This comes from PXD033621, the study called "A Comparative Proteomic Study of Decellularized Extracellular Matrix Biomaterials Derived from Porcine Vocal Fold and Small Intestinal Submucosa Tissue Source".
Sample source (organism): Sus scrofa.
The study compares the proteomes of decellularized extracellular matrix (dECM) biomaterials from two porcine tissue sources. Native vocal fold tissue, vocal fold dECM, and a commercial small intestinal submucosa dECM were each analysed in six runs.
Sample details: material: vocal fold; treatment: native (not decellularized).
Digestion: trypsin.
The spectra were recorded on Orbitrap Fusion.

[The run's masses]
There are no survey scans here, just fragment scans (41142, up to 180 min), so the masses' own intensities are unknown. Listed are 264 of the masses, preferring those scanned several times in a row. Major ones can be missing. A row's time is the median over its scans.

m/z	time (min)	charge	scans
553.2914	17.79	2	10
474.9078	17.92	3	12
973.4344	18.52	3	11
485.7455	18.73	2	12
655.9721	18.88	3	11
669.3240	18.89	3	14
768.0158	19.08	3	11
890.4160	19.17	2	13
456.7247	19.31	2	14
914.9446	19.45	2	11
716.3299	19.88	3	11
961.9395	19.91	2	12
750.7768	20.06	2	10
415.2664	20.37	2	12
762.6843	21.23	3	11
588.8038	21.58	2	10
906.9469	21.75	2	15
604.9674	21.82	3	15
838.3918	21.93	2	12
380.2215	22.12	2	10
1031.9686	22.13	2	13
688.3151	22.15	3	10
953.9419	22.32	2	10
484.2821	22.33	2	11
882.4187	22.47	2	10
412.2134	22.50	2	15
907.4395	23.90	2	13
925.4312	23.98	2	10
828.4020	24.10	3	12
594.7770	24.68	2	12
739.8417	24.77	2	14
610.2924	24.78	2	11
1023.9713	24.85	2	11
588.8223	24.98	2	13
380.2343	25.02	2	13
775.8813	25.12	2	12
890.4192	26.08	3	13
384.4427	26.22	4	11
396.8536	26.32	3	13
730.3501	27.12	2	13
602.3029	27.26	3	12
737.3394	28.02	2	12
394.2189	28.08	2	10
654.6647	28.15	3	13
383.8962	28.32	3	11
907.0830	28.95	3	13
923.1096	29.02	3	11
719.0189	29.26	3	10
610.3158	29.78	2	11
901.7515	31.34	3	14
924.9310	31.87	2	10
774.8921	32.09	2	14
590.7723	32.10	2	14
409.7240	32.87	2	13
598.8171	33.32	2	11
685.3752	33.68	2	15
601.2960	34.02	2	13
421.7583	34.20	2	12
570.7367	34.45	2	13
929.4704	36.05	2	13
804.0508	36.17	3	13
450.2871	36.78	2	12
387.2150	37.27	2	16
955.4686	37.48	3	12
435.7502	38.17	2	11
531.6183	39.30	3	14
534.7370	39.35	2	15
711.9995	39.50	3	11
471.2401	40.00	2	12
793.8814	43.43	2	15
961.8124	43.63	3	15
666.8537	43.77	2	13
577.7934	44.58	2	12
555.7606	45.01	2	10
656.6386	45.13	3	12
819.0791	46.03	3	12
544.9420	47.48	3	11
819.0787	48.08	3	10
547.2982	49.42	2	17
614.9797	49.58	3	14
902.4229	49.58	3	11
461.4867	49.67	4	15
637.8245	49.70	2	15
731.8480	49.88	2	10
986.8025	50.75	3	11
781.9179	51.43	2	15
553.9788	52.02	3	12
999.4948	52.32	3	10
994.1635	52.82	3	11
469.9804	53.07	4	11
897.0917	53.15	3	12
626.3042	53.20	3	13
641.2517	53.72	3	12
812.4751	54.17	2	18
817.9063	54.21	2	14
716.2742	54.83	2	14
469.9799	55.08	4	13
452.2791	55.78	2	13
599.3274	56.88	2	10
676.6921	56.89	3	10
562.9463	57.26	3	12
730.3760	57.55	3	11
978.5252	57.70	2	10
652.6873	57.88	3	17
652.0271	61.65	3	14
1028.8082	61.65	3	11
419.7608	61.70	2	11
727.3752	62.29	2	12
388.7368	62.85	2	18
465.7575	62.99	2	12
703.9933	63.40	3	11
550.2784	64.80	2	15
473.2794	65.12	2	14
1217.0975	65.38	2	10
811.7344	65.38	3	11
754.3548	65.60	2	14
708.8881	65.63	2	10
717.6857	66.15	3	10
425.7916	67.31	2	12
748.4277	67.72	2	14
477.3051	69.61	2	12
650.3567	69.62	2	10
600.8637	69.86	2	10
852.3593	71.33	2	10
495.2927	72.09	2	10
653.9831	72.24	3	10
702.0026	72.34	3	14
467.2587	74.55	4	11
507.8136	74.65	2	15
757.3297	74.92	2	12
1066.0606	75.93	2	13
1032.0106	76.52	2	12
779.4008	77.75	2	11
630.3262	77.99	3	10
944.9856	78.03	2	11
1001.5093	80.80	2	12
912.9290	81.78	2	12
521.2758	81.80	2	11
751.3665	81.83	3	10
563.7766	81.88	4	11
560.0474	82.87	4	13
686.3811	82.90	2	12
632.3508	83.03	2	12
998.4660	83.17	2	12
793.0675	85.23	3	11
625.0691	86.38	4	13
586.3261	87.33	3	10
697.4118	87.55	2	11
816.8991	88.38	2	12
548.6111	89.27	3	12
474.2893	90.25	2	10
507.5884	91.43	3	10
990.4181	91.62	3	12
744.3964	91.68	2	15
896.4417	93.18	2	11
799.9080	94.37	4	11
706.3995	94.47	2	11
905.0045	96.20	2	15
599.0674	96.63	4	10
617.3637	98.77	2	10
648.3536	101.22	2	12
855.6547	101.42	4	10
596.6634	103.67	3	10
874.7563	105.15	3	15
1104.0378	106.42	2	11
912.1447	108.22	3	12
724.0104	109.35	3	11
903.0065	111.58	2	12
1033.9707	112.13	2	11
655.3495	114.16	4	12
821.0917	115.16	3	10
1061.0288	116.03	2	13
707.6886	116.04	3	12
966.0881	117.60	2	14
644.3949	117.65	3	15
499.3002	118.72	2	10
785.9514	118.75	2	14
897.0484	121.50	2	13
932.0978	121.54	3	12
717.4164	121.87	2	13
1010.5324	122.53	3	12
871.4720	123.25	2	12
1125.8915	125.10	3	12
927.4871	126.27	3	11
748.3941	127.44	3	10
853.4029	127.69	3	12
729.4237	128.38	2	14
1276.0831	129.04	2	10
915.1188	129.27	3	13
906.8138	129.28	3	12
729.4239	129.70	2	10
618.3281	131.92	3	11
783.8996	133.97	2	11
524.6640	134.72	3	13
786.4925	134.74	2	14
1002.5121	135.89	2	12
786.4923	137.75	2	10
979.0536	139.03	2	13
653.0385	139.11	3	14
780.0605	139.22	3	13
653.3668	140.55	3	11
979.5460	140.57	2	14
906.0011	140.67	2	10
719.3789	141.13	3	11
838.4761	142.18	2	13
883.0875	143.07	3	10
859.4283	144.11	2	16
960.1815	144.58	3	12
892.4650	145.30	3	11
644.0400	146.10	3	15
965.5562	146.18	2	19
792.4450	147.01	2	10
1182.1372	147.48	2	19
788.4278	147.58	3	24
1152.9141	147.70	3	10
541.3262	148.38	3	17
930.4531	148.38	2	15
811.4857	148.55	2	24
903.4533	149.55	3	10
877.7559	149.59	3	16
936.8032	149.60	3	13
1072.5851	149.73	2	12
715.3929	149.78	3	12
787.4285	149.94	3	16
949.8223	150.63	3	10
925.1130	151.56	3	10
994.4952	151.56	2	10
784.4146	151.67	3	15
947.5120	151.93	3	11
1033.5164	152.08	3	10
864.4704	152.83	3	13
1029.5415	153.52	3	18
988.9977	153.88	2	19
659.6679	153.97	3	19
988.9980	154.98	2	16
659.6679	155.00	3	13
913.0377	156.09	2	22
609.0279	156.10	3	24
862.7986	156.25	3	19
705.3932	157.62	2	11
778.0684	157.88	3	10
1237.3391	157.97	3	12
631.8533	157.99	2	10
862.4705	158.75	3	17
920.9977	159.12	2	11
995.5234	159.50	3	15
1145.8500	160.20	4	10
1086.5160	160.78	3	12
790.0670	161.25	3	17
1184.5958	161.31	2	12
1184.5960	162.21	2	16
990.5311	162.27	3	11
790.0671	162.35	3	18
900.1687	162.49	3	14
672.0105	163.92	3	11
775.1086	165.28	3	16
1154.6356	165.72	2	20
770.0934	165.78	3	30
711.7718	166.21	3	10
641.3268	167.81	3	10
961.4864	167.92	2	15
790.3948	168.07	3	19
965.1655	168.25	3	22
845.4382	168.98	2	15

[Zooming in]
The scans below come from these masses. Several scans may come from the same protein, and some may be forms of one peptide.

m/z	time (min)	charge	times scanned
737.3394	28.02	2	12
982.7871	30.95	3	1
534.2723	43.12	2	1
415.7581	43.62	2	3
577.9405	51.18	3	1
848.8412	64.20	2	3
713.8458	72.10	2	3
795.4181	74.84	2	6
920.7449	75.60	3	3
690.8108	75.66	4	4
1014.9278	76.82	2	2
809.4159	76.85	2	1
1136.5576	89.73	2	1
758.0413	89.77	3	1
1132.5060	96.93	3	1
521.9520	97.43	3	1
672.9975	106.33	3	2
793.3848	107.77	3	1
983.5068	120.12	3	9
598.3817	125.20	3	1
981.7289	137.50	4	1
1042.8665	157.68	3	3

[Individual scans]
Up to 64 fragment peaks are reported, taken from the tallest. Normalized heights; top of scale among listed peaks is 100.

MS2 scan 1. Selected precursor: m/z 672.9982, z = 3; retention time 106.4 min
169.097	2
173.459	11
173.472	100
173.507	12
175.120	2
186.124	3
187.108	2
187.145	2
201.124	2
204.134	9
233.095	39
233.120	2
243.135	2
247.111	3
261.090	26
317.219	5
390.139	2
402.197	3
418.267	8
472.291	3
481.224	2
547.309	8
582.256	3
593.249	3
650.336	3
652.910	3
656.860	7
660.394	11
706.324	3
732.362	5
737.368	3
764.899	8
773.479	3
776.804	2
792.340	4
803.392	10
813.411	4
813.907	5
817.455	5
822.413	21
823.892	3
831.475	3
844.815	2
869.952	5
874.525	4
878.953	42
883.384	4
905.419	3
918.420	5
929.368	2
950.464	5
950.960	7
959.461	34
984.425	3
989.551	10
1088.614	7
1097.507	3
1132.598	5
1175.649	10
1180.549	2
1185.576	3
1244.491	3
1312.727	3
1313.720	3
What each peak is: y2-H2O 186.124 | y2-NH3 187.108 | y4-NH3++ 201.124 | y2 204.134 | a2 233.095 | internal LE 243.135 | b2 261.090 | y3 317.219 | y4 418.267 | y5 547.309 | y12++ 656.860 | y6 660.394 | y14++ 764.899 | y7 773.479 | y15-H2O++ 813.411 | y15-H2O++ isotope 813.907 | y15++ 822.413 | y16-H2O++ 869.952 | y8 874.525 | y16++ 878.953 | b8 929.368 | y17-H2O++ 950.464 | y17-H2O++ isotope 950.960 | y17++ 959.461 | y9 989.551 | y10 1088.614 | y11 1175.649
Interpretation: VC[Carboxymethyl]IDSEHSVDTLLETLGK, probability 0.99
Protein: Copper transport protein ATOX1 (ATOX1, A0A8D0IR62)

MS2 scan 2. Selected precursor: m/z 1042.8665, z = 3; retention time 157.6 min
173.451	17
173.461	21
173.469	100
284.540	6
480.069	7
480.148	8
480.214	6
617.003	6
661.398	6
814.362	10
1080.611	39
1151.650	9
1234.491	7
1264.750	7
What each peak is: y6-NH3 661.398 | y10 1080.611 | y11 1151.650 | b12 1234.491 | y12 1264.750
Interpretation: NASSLC[Carboxymethyl]TSNPNSPITVFAIAPSFAGIFLTK, probability 0.60 or none of these, probability 0.40
Protein: Ig mu chain C region (A0A8D0SB03), if the peptide is right

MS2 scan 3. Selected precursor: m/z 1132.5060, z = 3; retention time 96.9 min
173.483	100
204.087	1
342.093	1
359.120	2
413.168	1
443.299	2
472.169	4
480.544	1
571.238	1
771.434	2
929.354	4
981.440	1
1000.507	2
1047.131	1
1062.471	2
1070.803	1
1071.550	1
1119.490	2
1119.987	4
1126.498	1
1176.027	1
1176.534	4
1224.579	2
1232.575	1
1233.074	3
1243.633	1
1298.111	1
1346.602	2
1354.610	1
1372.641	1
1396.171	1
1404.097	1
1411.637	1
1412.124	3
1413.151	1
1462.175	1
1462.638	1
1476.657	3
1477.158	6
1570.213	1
What each peak is: p-H2O+++ 1126.498 | y21++ 1224.579 | y23++ 1346.602 | y24++ 1396.171 | y25++ 1476.657 | y25++ isotope 1477.158
Interpretation: GEASVC[Carboxymethyl]VEDWESGDRFTC[Carboxymethyl]TVTHTDLPSPLK, probability 0.60 or none of these, probability 0.40
Protein: Ig mu chain C region (A0A8D0SB03), if the peptide is right

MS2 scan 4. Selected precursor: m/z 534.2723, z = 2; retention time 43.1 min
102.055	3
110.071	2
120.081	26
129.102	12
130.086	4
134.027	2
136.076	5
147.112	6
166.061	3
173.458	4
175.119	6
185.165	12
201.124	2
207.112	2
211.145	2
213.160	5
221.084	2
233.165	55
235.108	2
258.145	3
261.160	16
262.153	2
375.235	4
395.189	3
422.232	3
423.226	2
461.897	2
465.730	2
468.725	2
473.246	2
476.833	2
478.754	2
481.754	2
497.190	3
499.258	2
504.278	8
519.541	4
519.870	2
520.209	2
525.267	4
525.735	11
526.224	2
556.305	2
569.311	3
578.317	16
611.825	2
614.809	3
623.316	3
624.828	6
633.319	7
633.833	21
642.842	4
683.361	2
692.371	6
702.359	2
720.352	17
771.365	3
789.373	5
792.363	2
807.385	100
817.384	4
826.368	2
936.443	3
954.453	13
What each peak is: immonium E 102.055 | immonium F 120.081 | y1 175.119 | internal LS 201.124 | internal FS-CO 207.112 | a2 233.165 | internal FS 235.108 | b2 261.160 | y2 262.153 | y3 375.235 | y7-H2O++ 395.189 | y8-H2O++ 468.725 | y4 504.278 | p-H2O++ 525.267 | y5 633.319 | y6 720.352 | y7-H2O 789.373 | y7 807.385 | y8-H2O 936.443 | y8 954.453
Interpretation: LFSSEELSR, probability 0.99
Protein: Eukaryotic translation initiation factor 4 gamma 1 isoform 6 (A0A480Z822)

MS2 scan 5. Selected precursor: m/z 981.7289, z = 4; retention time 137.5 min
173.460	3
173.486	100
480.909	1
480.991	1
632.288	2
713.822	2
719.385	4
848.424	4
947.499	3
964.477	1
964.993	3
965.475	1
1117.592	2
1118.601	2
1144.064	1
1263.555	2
What each peak is: y6 719.385 | y7 848.424 | y8 947.499 | y18++ 964.477 | y10 1117.592 | y10 isotope 1118.601 | b13 1263.555
Interpretation: ALC[Carboxymethyl]GFTEAAAQAAYLVGVSDPNSQAGQQGLVEPTQFAR, probability 0.60 or none of these, probability 0.40
Protein: Talin-1 (A0A480KC92), if the peptide is right

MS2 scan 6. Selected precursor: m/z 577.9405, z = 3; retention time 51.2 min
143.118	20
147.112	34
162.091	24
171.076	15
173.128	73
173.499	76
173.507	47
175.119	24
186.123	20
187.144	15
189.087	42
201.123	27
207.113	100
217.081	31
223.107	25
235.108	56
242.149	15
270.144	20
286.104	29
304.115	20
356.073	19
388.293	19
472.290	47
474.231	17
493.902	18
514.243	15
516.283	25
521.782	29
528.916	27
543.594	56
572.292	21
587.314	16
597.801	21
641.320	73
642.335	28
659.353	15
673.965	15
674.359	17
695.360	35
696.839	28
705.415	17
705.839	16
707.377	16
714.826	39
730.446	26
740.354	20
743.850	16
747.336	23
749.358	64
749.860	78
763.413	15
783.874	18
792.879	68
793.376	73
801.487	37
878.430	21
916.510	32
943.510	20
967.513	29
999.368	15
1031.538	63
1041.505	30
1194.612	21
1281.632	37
What each peak is: y1 147.112 | a2 207.113 | b2 235.108 | internal SSE-H2O 286.104 | internal SSE 304.115 | y3 388.293 | y14+++ 528.916 | y10++ 597.801 | y11++ 641.320 | y12-H2O++ 696.839 | y12++ 705.839 | y6 730.446 | y13-H2O++ 740.354 | y13++ 749.358 | y13++ isotope 749.860 | y14-H2O++ 783.874 | y14++ 792.879 | y14++ isotope 793.376 | y7 801.487 | y8 916.510 | y9 1031.538 | y10 1194.612 | y11 1281.632
Interpretation: FSSESYDDANDLLKK, probability 0.99
Protein: Complement C8 alpha chain (C8A, A0A8D1NI53)

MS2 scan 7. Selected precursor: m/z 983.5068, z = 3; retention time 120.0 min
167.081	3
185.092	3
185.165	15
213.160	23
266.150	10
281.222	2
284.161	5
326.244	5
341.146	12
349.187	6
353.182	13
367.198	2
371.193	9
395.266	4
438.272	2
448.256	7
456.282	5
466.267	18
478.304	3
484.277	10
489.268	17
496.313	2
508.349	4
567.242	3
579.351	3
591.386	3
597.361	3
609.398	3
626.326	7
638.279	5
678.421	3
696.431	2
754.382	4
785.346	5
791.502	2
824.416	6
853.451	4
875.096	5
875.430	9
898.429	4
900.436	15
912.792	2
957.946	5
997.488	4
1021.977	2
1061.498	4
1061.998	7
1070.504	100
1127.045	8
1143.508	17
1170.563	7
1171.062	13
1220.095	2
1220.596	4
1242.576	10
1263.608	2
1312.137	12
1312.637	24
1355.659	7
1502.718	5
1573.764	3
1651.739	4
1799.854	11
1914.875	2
What each peak is: internal PS-H2O 167.081 | internal PS 185.092 | a2 185.165 | b2 213.160 | internal PSV-H2O 266.150 | internal PSV 284.161 | b3 326.244 | internal PQD 341.146 | internal PSVS 371.193 | internal PSVSI 484.277 | y5 489.268 | internal PQDPE 567.242 | b6-H2O 591.386 | b6 609.398 | y6 626.326 | internal PQDPEA 638.279 | b7-H2O 678.421 | b7 696.431 | y7 754.382 | b8-H2O 791.502 | y8 853.451 | y24+++ 875.096 | y24+++ isotope 875.430 | y16++ 900.436 | y25+++ 912.792 | y17++ 957.946 | y18++ 1021.977 | y19-H2O++ 1061.498 | y19-NH3++ 1061.998 | y19++ 1070.504 | y20++ 1127.045 | y10 1143.508 | y21++ 1170.563 | y21++ isotope 1171.062 | y22++ 1220.095 | y22++ isotope 1220.596 | y11 1242.576 | y23++ 1263.608 | y24++ 1312.137 | y24++ isotope 1312.637 | y12 1355.659 | y13 1502.718 | y14 1573.764 | y16 1799.854 | y17 1914.875
Interpretation: VLLPSVSIPQDPEAFLVC[Carboxymethyl]EVQHPSGTK, probability 0.99
Protein: Ig mu chain C region (A0A8D0SB03)

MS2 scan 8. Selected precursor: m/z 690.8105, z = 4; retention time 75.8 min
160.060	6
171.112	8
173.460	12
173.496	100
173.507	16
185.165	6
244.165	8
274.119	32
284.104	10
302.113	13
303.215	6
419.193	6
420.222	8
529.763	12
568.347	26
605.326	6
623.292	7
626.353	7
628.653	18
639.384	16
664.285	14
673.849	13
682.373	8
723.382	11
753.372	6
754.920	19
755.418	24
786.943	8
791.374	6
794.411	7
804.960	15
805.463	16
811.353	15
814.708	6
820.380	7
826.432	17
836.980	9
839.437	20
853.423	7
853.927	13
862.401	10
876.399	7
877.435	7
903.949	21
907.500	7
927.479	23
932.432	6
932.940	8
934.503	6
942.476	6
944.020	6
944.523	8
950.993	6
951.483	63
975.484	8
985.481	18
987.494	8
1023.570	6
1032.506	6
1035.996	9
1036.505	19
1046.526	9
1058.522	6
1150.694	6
What each peak is: a2 274.119 | b2-H2O 284.104 | b2 302.113 | y7++ 420.222 | y5 605.326 | y12++ 673.849 | y13++ 723.382 | y21+++ 791.374 | y22+++ 820.380 | y7 839.437 | y15++ 853.423 | y15++ isotope 853.927 | y16++ 903.949 | y8-H2O 934.503 | y17++ 985.481 | y9 1023.570 | y18++ 1035.996 | y18++ isotope 1036.505
Interpretation: DWSDGETYTC[Carboxymethyl]VVGHEALPHTVTER, probability 0.90
Protein: Ig mu chain C region (A0A8D0SB03)

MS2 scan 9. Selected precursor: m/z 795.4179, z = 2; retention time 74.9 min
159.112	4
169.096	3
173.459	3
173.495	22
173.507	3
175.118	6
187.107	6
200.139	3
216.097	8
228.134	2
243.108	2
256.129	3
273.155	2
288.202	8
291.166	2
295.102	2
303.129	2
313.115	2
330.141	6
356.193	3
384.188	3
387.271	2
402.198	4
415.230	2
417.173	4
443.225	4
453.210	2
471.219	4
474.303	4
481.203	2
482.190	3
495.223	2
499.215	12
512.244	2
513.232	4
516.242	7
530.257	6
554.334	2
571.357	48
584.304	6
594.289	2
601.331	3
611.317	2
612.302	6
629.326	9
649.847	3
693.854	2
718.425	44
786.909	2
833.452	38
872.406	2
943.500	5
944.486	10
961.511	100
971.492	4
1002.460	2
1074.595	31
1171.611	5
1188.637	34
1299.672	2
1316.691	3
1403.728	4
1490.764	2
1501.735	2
What each peak is: a2 159.112 | b2-H2O 169.096 | y1 175.118 | b2 187.107 | internal NI-CO 200.139 | internal SQ 216.097 | internal NI 228.134 | internal QN 243.108 | b3-H2O 256.129 | y2 288.202 | internal SSQ 303.129 | internal SQN 330.141 | internal QNI 356.193 | b4-H2O 384.188 | y3 387.271 | b4 402.198 | internal SSQN 417.173 | internal SQNI 443.225 | internal NIQD 471.219 | y4 474.303 | b5-NH3 499.215 | b5 516.242 | y5-NH3 554.334 | y5 571.357 | a6 601.331 | b6-H2O 611.317 | b6-NH3 612.302 | b6 629.326 | y11-H2O++ 649.847 | y12-NH3++ 693.854 | y6 718.425 | p-NH3++ 786.909 | y7 833.452 | b8 872.406 | y8-H2O 943.500 | y8-NH3 944.486 | y8 961.511 | b9-NH3 1002.460 | y9 1074.595 | y10-NH3 1171.611 | y10 1188.637 | y11-NH3 1299.672 | y11 1316.691 | y12 1403.728 | y13 1490.764
Interpretation: VSSQNIQDFPSVLR, probability 0.99
Protein: Ig mu chain C region (A0A8D0SB03)

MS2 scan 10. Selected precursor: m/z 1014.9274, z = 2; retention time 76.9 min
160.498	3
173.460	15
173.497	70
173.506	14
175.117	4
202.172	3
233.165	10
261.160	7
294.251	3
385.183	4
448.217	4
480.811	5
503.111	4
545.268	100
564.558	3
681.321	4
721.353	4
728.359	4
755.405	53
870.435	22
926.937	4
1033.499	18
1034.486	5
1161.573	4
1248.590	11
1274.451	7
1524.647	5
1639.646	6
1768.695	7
What each peak is: y1 175.117 | a2 233.165 | b2 261.160 | y4 448.217 | y5 545.268 | y7 755.405 | y8 870.435 | y9 1033.499 | y10 1161.573 | y11 1248.590 | b10 1274.451 | y13 1524.647 | y14 1639.646 | y15 1768.695
Interpretation: IFEDDC[Carboxymethyl]SQYDPIPGSER, probability 0.99
Protein: Complement C8 alpha chain (C8A, A0A8D1NI53)

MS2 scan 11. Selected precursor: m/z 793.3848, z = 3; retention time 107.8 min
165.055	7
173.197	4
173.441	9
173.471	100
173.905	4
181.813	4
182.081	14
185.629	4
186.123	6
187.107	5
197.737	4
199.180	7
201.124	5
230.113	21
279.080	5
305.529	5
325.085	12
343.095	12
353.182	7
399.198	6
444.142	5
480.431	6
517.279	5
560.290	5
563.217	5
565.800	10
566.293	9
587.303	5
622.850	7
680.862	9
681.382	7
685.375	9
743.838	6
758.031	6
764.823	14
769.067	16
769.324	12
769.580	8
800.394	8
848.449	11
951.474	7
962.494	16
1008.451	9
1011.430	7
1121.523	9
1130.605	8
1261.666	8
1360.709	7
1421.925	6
What each peak is: y1 182.081 | y2-H2O 325.085 | y2 343.095 | y3 444.142 | b11-H2O++ 565.800 | b8 848.449 | b9 962.494 | b12 1261.666
Interpretation: STGKPTLYNVSLVLSDTASTC[Carboxymethyl]Y, probability 0.90
Protein: Ig mu chain C region (A0A8D0SB03)

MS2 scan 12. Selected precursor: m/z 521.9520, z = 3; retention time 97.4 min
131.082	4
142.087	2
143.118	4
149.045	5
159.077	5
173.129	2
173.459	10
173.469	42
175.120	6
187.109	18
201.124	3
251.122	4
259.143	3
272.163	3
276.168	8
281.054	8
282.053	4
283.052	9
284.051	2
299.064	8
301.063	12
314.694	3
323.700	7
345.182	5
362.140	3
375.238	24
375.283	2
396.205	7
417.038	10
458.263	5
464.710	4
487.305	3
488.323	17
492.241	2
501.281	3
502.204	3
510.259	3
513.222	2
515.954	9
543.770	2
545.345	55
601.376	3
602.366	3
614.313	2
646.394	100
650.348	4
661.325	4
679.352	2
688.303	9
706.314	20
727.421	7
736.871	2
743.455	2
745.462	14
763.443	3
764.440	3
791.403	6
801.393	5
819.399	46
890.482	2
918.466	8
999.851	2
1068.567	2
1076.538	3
What each peak is: a2 131.082 | b2 159.077 | internal LS-CO 173.129 | y1 175.120 | internal LS 201.124 | y2-NH3 259.143 | internal TGL 272.163 | y2 276.168 | y6-H2O++ 314.694 | y6++ 323.700 | b3 345.182 | internal LSC[Carboxymethyl] 362.140 | y3 375.238 | b4 458.263 | y4 488.323 | y9-H2O++ 501.281 | b9++ 510.259 | p-H2O+++ 515.954 | y5 545.345 | y6 646.394 | b6-H2O 688.303 | b6 706.314 | y7 745.462 | a7 791.403 | b7-H2O 801.393 | b7 819.399 | b8 918.466 | b10 1076.538
Interpretation: SAK[Carboxymethyl]LSC[Carboxymethyl]LVTGLVTR, probability 0.75 or none of these, probability 0.25
Protein: Ig mu chain C region (A0A8D0SB03), if the peptide is right

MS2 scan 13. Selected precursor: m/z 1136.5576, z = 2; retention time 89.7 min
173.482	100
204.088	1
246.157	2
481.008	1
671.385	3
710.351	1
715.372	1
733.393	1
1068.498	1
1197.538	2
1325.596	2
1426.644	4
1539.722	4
What each peak is: y2 246.157 | y6 710.351 | b7-H2O 715.372 | b7 733.393 | y9 1068.498 | y10 1197.538 | y11 1325.596 | y12 1426.644 | y13 1539.722
Interpretation: ATLGYNILTQEETQSVYDAR, probability 0.90
Protein: Complement C8 alpha chain (C8A, A0A8D1NI53)

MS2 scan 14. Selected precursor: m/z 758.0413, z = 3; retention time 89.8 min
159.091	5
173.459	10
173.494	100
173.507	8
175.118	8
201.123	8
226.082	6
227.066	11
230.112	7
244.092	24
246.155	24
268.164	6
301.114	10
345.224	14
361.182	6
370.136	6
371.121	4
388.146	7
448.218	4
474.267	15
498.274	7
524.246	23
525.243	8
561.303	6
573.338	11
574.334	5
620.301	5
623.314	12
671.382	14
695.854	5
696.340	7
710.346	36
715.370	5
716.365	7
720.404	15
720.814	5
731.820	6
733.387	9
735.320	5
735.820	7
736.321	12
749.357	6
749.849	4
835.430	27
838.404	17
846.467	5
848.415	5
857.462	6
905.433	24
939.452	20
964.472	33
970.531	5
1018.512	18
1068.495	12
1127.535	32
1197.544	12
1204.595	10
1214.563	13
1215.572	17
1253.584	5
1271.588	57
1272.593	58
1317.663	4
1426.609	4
The same neutral mass as scan 13, in a different charge state and at about the same time. Recurring here: that scan's b7, y2, y6, y9 and y10.
What each peak is: y1 175.118 | y2 246.155 | b3-H2O 268.164 | y3 361.182 | internal LGYN 448.218 | y4 524.246 | b6 620.301 | y5 623.314 | y6 710.346 | b7-H2O 715.370 | b7-NH3 716.365 | b7 733.387 | y7 838.404 | b8 846.467 | y8 939.452 | y9 1068.495 | y10 1197.544
Interpretation: ATLGYNILTQEETQSVYDAR, probability 0.99
Protein: Complement C8 alpha chain (C8A, A0A8D1NI53)
Probably co-isolated: DQGSYEDFVEGLR, charge 2, m/z 757.84; its peaks: b2 244.092 | b3 301.114 | y3 345.224 | b4 388.146 | y4 474.267 | y5 573.338 | y6 720.404 | y7 835.430 | y8 964.472 | y9 1127.535 | y10 1214.563 | y11 1271.588

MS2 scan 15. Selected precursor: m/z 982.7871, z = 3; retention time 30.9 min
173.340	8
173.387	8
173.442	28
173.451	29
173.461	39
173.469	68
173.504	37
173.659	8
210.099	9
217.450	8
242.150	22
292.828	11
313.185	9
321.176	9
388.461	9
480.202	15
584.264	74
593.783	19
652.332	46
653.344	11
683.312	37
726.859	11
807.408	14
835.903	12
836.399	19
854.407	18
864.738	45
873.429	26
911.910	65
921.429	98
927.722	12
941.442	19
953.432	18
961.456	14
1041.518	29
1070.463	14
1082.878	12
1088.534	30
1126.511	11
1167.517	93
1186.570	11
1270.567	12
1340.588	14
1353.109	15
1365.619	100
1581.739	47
What each peak is: b2 242.150 | b3 313.185 | y3 321.176 | y11++ 584.264 | y6 652.332 | y13++ 683.312 | b15++ 726.859 | b8 873.429 | y19++ 953.432 | b10 1041.518 | y10 1070.463 | y11 1167.517 | y27++ 1353.109 | y13 1365.619 | b16 1581.739
Interpretation: IQASSEKEPAPDAGAEPTPTDSDPAYSSK, probability 0.90
Protein: Cell cycle and apoptosis regulator 2 (A0A8D0PND5)

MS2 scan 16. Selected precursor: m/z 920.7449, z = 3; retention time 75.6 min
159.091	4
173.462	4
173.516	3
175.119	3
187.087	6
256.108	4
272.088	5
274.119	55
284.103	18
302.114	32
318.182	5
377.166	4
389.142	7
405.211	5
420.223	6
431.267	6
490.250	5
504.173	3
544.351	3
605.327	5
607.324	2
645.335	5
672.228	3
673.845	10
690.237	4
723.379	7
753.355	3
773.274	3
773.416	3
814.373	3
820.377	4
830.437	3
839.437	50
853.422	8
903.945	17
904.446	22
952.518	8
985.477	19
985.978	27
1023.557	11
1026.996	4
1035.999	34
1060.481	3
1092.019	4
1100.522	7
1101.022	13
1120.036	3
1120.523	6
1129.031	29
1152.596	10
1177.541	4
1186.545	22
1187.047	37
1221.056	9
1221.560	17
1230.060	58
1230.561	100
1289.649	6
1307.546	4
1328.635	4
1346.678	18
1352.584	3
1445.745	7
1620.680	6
The same neutral mass as scan 8, in a different charge state and at about the same time. Shared peaks include that scan's y9, y12++, y13++, y15++, y16++, y17++, y18++ and y22+++.
What each peak is: immonium W 159.091 | y1 175.119 | a2 274.119 | b2-H2O 284.103 | b2 302.114 | b3 389.142 | y3 405.211 | y7++ 420.223 | b4 504.173 | y5 605.327 | y11++ 645.335 | b6-H2O 672.228 | y12++ 673.845 | b6 690.237 | y13++ 723.379 | b7-H2O 773.274 | y22+++ 820.377 | y7 839.437 | y15++ 853.422 | y16++ 903.945 | y16++ isotope 904.446 | y8 952.518 | y17++ 985.477 | y17++ isotope 985.978 | y9 1023.557 | y18-H2O++ 1026.996 | y18++ 1035.999 | y19++ 1100.522 | y19++ isotope 1101.022 | y20-H2O++ 1120.036 | y20-NH3++ 1120.523 | y20++ 1129.031 | y10 1152.596 | y21-H2O++ 1177.541 | y21++ 1186.545 | y21++ isotope 1187.047 | y22-H2O++ 1221.056 | y22-H2O++ isotope 1221.560 | y22++ 1230.060 | y22++ isotope 1230.561 | y11 1289.649 | y12 1346.678 | y13 1445.745
Interpretation: DWSDGETYTC[Carboxymethyl]VVGHEALPHTVTER, probability 0.99
Protein: Ig mu chain C region (A0A8D0SB03)

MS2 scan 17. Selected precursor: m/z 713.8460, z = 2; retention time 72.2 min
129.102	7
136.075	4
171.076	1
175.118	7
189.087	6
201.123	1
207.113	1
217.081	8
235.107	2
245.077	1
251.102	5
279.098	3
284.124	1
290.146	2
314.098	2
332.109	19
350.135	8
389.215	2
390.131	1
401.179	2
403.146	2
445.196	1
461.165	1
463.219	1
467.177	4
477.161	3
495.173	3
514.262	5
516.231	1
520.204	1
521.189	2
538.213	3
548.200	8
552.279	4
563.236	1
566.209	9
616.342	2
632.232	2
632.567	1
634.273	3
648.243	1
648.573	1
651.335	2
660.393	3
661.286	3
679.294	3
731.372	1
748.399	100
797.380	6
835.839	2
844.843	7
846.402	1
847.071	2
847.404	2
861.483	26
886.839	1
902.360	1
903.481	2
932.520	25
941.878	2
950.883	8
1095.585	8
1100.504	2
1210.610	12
What each peak is: immonium Y 136.075 | y1 175.118 | a2 189.087 | internal YA-CO 207.113 | b2 217.081 | internal YA 235.107 | internal ED 245.077 | internal DY-CO 251.102 | internal DY 279.098 | y2 290.146 | b3-H2O 314.098 | b3 332.109 | internal DYA 350.135 | y3 389.215 | internal DYAL 463.219 | a4 467.177 | b4-H2O 477.161 | b4 495.173 | a5 538.213 | b5-H2O 548.200 | y4 552.279 | b5 566.209 | b6-H2O 661.286 | b6 679.294 | y6-NH3 731.372 | y6 748.399 | y7 861.483 | y8 932.520 | y9 1095.585 | y10 1210.610
Interpretation: SEDYALPVYVDR, probability 0.99
Protein: Cytochrome c oxidase subunit 4 isoform 1, mitochondrial (COX4I1, Q95283)

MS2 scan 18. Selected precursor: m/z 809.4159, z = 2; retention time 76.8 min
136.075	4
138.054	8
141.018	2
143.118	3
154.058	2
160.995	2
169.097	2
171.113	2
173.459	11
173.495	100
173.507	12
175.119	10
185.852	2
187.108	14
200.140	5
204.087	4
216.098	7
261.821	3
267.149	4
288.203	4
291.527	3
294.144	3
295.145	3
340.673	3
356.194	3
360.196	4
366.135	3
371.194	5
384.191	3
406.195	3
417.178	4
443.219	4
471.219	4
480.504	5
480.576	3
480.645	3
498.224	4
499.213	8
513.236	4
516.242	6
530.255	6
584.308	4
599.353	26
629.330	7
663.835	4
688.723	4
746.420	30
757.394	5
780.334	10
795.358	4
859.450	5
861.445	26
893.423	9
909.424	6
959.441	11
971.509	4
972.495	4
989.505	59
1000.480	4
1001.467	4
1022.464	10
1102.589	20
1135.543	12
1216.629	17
Against scan 9, this peptide measures about 28.00 Da heavier. Recurring here: that scan's b2, b5, b6, y1 and y2. Shifted by that mass: scan 9's y5 to 599.353, y6 to 746.420, y7 to 861.445, y8 to 989.505, y9 to 1102.589.
What each peak is: b2-H2O 169.097 | y1 175.119 | b2 187.108 | internal SQ 216.098 | y2 288.203 | internal QNI 356.194 | b4-H2O 384.191 | internal NIQD 471.219 | b5-NH3 499.213 | b5 516.242 | y5 599.353 | b6 629.330 | y6 746.420 | y7 861.445 | y8 989.505 | b9-H2O 1001.467 | y9 1102.589 | y10 1216.629
Interpretation: VSSQNIQDFPS[Formyl]VLR, probability 0.85 or none of these, probability 0.15
Protein: Ig mu chain C region (A0A8D0SB03)

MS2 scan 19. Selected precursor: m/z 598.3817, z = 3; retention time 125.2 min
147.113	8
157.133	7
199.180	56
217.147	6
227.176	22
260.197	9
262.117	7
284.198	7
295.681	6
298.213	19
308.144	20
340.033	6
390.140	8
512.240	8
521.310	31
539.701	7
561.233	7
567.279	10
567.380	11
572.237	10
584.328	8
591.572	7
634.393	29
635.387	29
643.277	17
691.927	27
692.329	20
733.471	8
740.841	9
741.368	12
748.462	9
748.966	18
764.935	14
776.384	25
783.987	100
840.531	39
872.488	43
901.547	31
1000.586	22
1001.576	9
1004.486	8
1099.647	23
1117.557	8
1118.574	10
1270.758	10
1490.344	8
What each peak is: y1 147.113 | a2 199.180 | b2 227.176 | y2 260.197 | internal LLG 284.198 | b3 298.213 | y11++ 635.387 | y12++ 691.927 | y13++ 748.462 | y14++ 783.987 | y15++ 840.531 | y7 872.488 | y8 1000.586 | y9 1099.647
Interpretation: ILALLGLVKPEVWTLK, probability 0.99
Protein: Proteasome activator complex subunit 2 (PSME2, Q863Z0)

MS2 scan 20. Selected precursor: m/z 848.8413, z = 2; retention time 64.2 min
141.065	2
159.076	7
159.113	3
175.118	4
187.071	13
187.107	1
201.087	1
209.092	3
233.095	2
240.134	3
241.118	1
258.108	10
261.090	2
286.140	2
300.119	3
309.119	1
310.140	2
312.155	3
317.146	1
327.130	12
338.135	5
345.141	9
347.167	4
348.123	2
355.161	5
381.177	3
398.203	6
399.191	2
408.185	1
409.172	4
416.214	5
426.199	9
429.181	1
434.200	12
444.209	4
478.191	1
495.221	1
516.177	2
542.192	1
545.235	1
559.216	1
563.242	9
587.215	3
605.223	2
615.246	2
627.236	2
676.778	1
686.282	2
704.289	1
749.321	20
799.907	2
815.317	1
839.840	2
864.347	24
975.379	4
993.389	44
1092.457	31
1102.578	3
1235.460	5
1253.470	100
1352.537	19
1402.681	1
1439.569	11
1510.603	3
What each peak is: a2 159.076 | internal SV-CO 159.113 | y1 175.118 | b2 187.071 | internal SV 187.107 | internal EA 201.087 | internal VC[Carboxymethyl]-CO 233.095 | b3 258.108 | internal VC[Carboxymethyl] 261.090 | a4 317.146 | b4-H2O 327.130 | b4 345.141 | y3 347.167 | internal SVC[Carboxymethyl] 348.123 | a5 416.214 | b5-H2O 426.199 | y4 434.200 | b5 444.209 | y5-H2O 545.235 | y5 563.242 | b6-H2O 587.215 | b6 605.223 | y10++ 627.236 | y11++ 676.778 | b7-H2O 686.282 | b7 704.289 | y6 749.321 | b8-H2O 815.317 | p-H2O++ 839.840 | y7 864.347 | y8-H2O 975.379 | y8 993.389 | y9 1092.457 | y10-H2O 1235.460 | y10 1253.470 | y11 1352.537 | y12 1439.569 | y13 1510.603
Interpretation: GEASVC[Carboxymethyl]VEDWESGDR, probability 0.99
Protein: Ig mu chain C region (A0A8D0SB03)

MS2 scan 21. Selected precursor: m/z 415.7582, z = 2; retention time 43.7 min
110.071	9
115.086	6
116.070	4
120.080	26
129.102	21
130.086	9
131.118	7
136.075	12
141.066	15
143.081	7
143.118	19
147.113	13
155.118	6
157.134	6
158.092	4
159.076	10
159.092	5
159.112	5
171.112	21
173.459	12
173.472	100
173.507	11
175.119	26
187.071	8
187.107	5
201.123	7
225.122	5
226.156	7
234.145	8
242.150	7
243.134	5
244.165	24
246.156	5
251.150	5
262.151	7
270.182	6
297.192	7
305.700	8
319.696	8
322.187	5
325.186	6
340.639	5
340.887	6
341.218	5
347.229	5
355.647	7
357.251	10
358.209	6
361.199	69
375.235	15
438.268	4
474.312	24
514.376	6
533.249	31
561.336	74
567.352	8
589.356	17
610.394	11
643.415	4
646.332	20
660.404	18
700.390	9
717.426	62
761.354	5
What each peak is: a2 143.118 | y1-NH3 158.092 | b2 171.112 | y1 175.119 | y2 262.151 | b3 270.182 | y3-NH3 358.209 | y3 375.235 | b5-H2O 438.268 | y5 561.336 | y6 660.404 | y7-NH3 700.390 | y7 717.426
Interpretation: IGVSVLSR, probability 0.99
Protein: Carbonyl reductase [NADPH] 1 (CBR1, Q28960)

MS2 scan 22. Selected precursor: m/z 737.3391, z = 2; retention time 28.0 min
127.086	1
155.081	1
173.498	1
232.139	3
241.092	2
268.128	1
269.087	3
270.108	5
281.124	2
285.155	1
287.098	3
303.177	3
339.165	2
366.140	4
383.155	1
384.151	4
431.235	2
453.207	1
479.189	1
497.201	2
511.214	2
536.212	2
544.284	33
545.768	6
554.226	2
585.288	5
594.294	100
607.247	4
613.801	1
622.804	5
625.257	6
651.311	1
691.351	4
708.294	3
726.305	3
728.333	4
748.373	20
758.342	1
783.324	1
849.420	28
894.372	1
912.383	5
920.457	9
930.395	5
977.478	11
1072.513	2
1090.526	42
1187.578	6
What each peak is: no ion series assigned
Interpretation: none found

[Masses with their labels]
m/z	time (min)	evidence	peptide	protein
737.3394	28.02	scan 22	unknown	-
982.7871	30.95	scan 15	IQASSEKEPAPDAGAEPTPTDSDPAYSSK	Cell cycle and apoptosis regulator 2 (A0A8D0PND5)
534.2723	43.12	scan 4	LFSSEELSR	Eukaryotic translation initiation factor 4 gamma 1 isoform 6 (A0A480Z822)
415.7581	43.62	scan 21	IGVSVLSR	CBR1
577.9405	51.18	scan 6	FSSESYDDANDLLKK	C8A
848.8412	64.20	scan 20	GEASVC[Carboxymethyl]VEDWESGDR	Ig mu chain C region (A0A8D0SB03)
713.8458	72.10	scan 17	SEDYALPVYVDR	COX4I1
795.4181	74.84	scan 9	VSSQNIQDFPSVLR	Ig mu chain C region (A0A8D0SB03)
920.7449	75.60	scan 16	DWSDGETYTC[Carboxymethyl]VVGHEALPHTVTER	Ig mu chain C region (A0A8D0SB03)
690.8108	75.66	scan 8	DWSDGETYTC[Carboxymethyl]VVGHEALPHTVTER	Ig mu chain C region (A0A8D0SB03)
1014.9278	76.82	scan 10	IFEDDC[Carboxymethyl]SQYDPIPGSER	C8A
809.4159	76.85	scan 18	VSSQNIQDFPS[Formyl]VLR	Ig mu chain C region (A0A8D0SB03)
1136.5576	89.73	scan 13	ATLGYNILTQEETQSVYDAR	C8A
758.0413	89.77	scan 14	ATLGYNILTQEETQSVYDAR	C8A
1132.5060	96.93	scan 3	GEASVC[Carboxymethyl]VEDWESGDRFTC[Carboxymethyl]TVTHTDLPSPLK (uncertain)	Ig mu chain C region (A0A8D0SB03), if the peptide is right
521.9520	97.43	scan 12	SAK[Carboxymethyl]LSC[Carboxymethyl]LVTGLVTR (uncertain)	Ig mu chain C region (A0A8D0SB03), if the peptide is right
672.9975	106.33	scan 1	VC[Carboxymethyl]IDSEHSVDTLLETLGK	ATOX1
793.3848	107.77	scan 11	STGKPTLYNVSLVLSDTASTC[Carboxymethyl]Y	Ig mu chain C region (A0A8D0SB03)
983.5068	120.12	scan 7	VLLPSVSIPQDPEAFLVC[Carboxymethyl]EVQHPSGTK	Ig mu chain C region (A0A8D0SB03)
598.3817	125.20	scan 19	ILALLGLVKPEVWTLK	PSME2
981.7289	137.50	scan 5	ALC[Carboxymethyl]GFTEAAAQAAYLVGVSDPNSQAGQQGLVEPTQFAR (uncertain)	Talin-1 (A0A480KC92), if the peptide is right
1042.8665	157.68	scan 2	NASSLC[Carboxymethyl]TSNPNSPITVFAIAPSFAGIFLTK (uncertain)	Ig mu chain C region (A0A8D0SB03), if the peptide is right

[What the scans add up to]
- Scans 6, 10, 13 and 14: 3 peptides of Complement C8 alpha chain (C8A, A0A8D1NI53). These scans cover residues 138-174 and 228-242 of its 589 residues.
- Scans 7, 8, 9, 11, 16, 18 and 20: 5 peptides of Ig mu chain C region (A0A8D0SB03). These scans cover residues 120-133, 143-169, 357-371, 477-500 and 505-526 of its 526 residues. Scans 2, 3 and 12 may belong here too.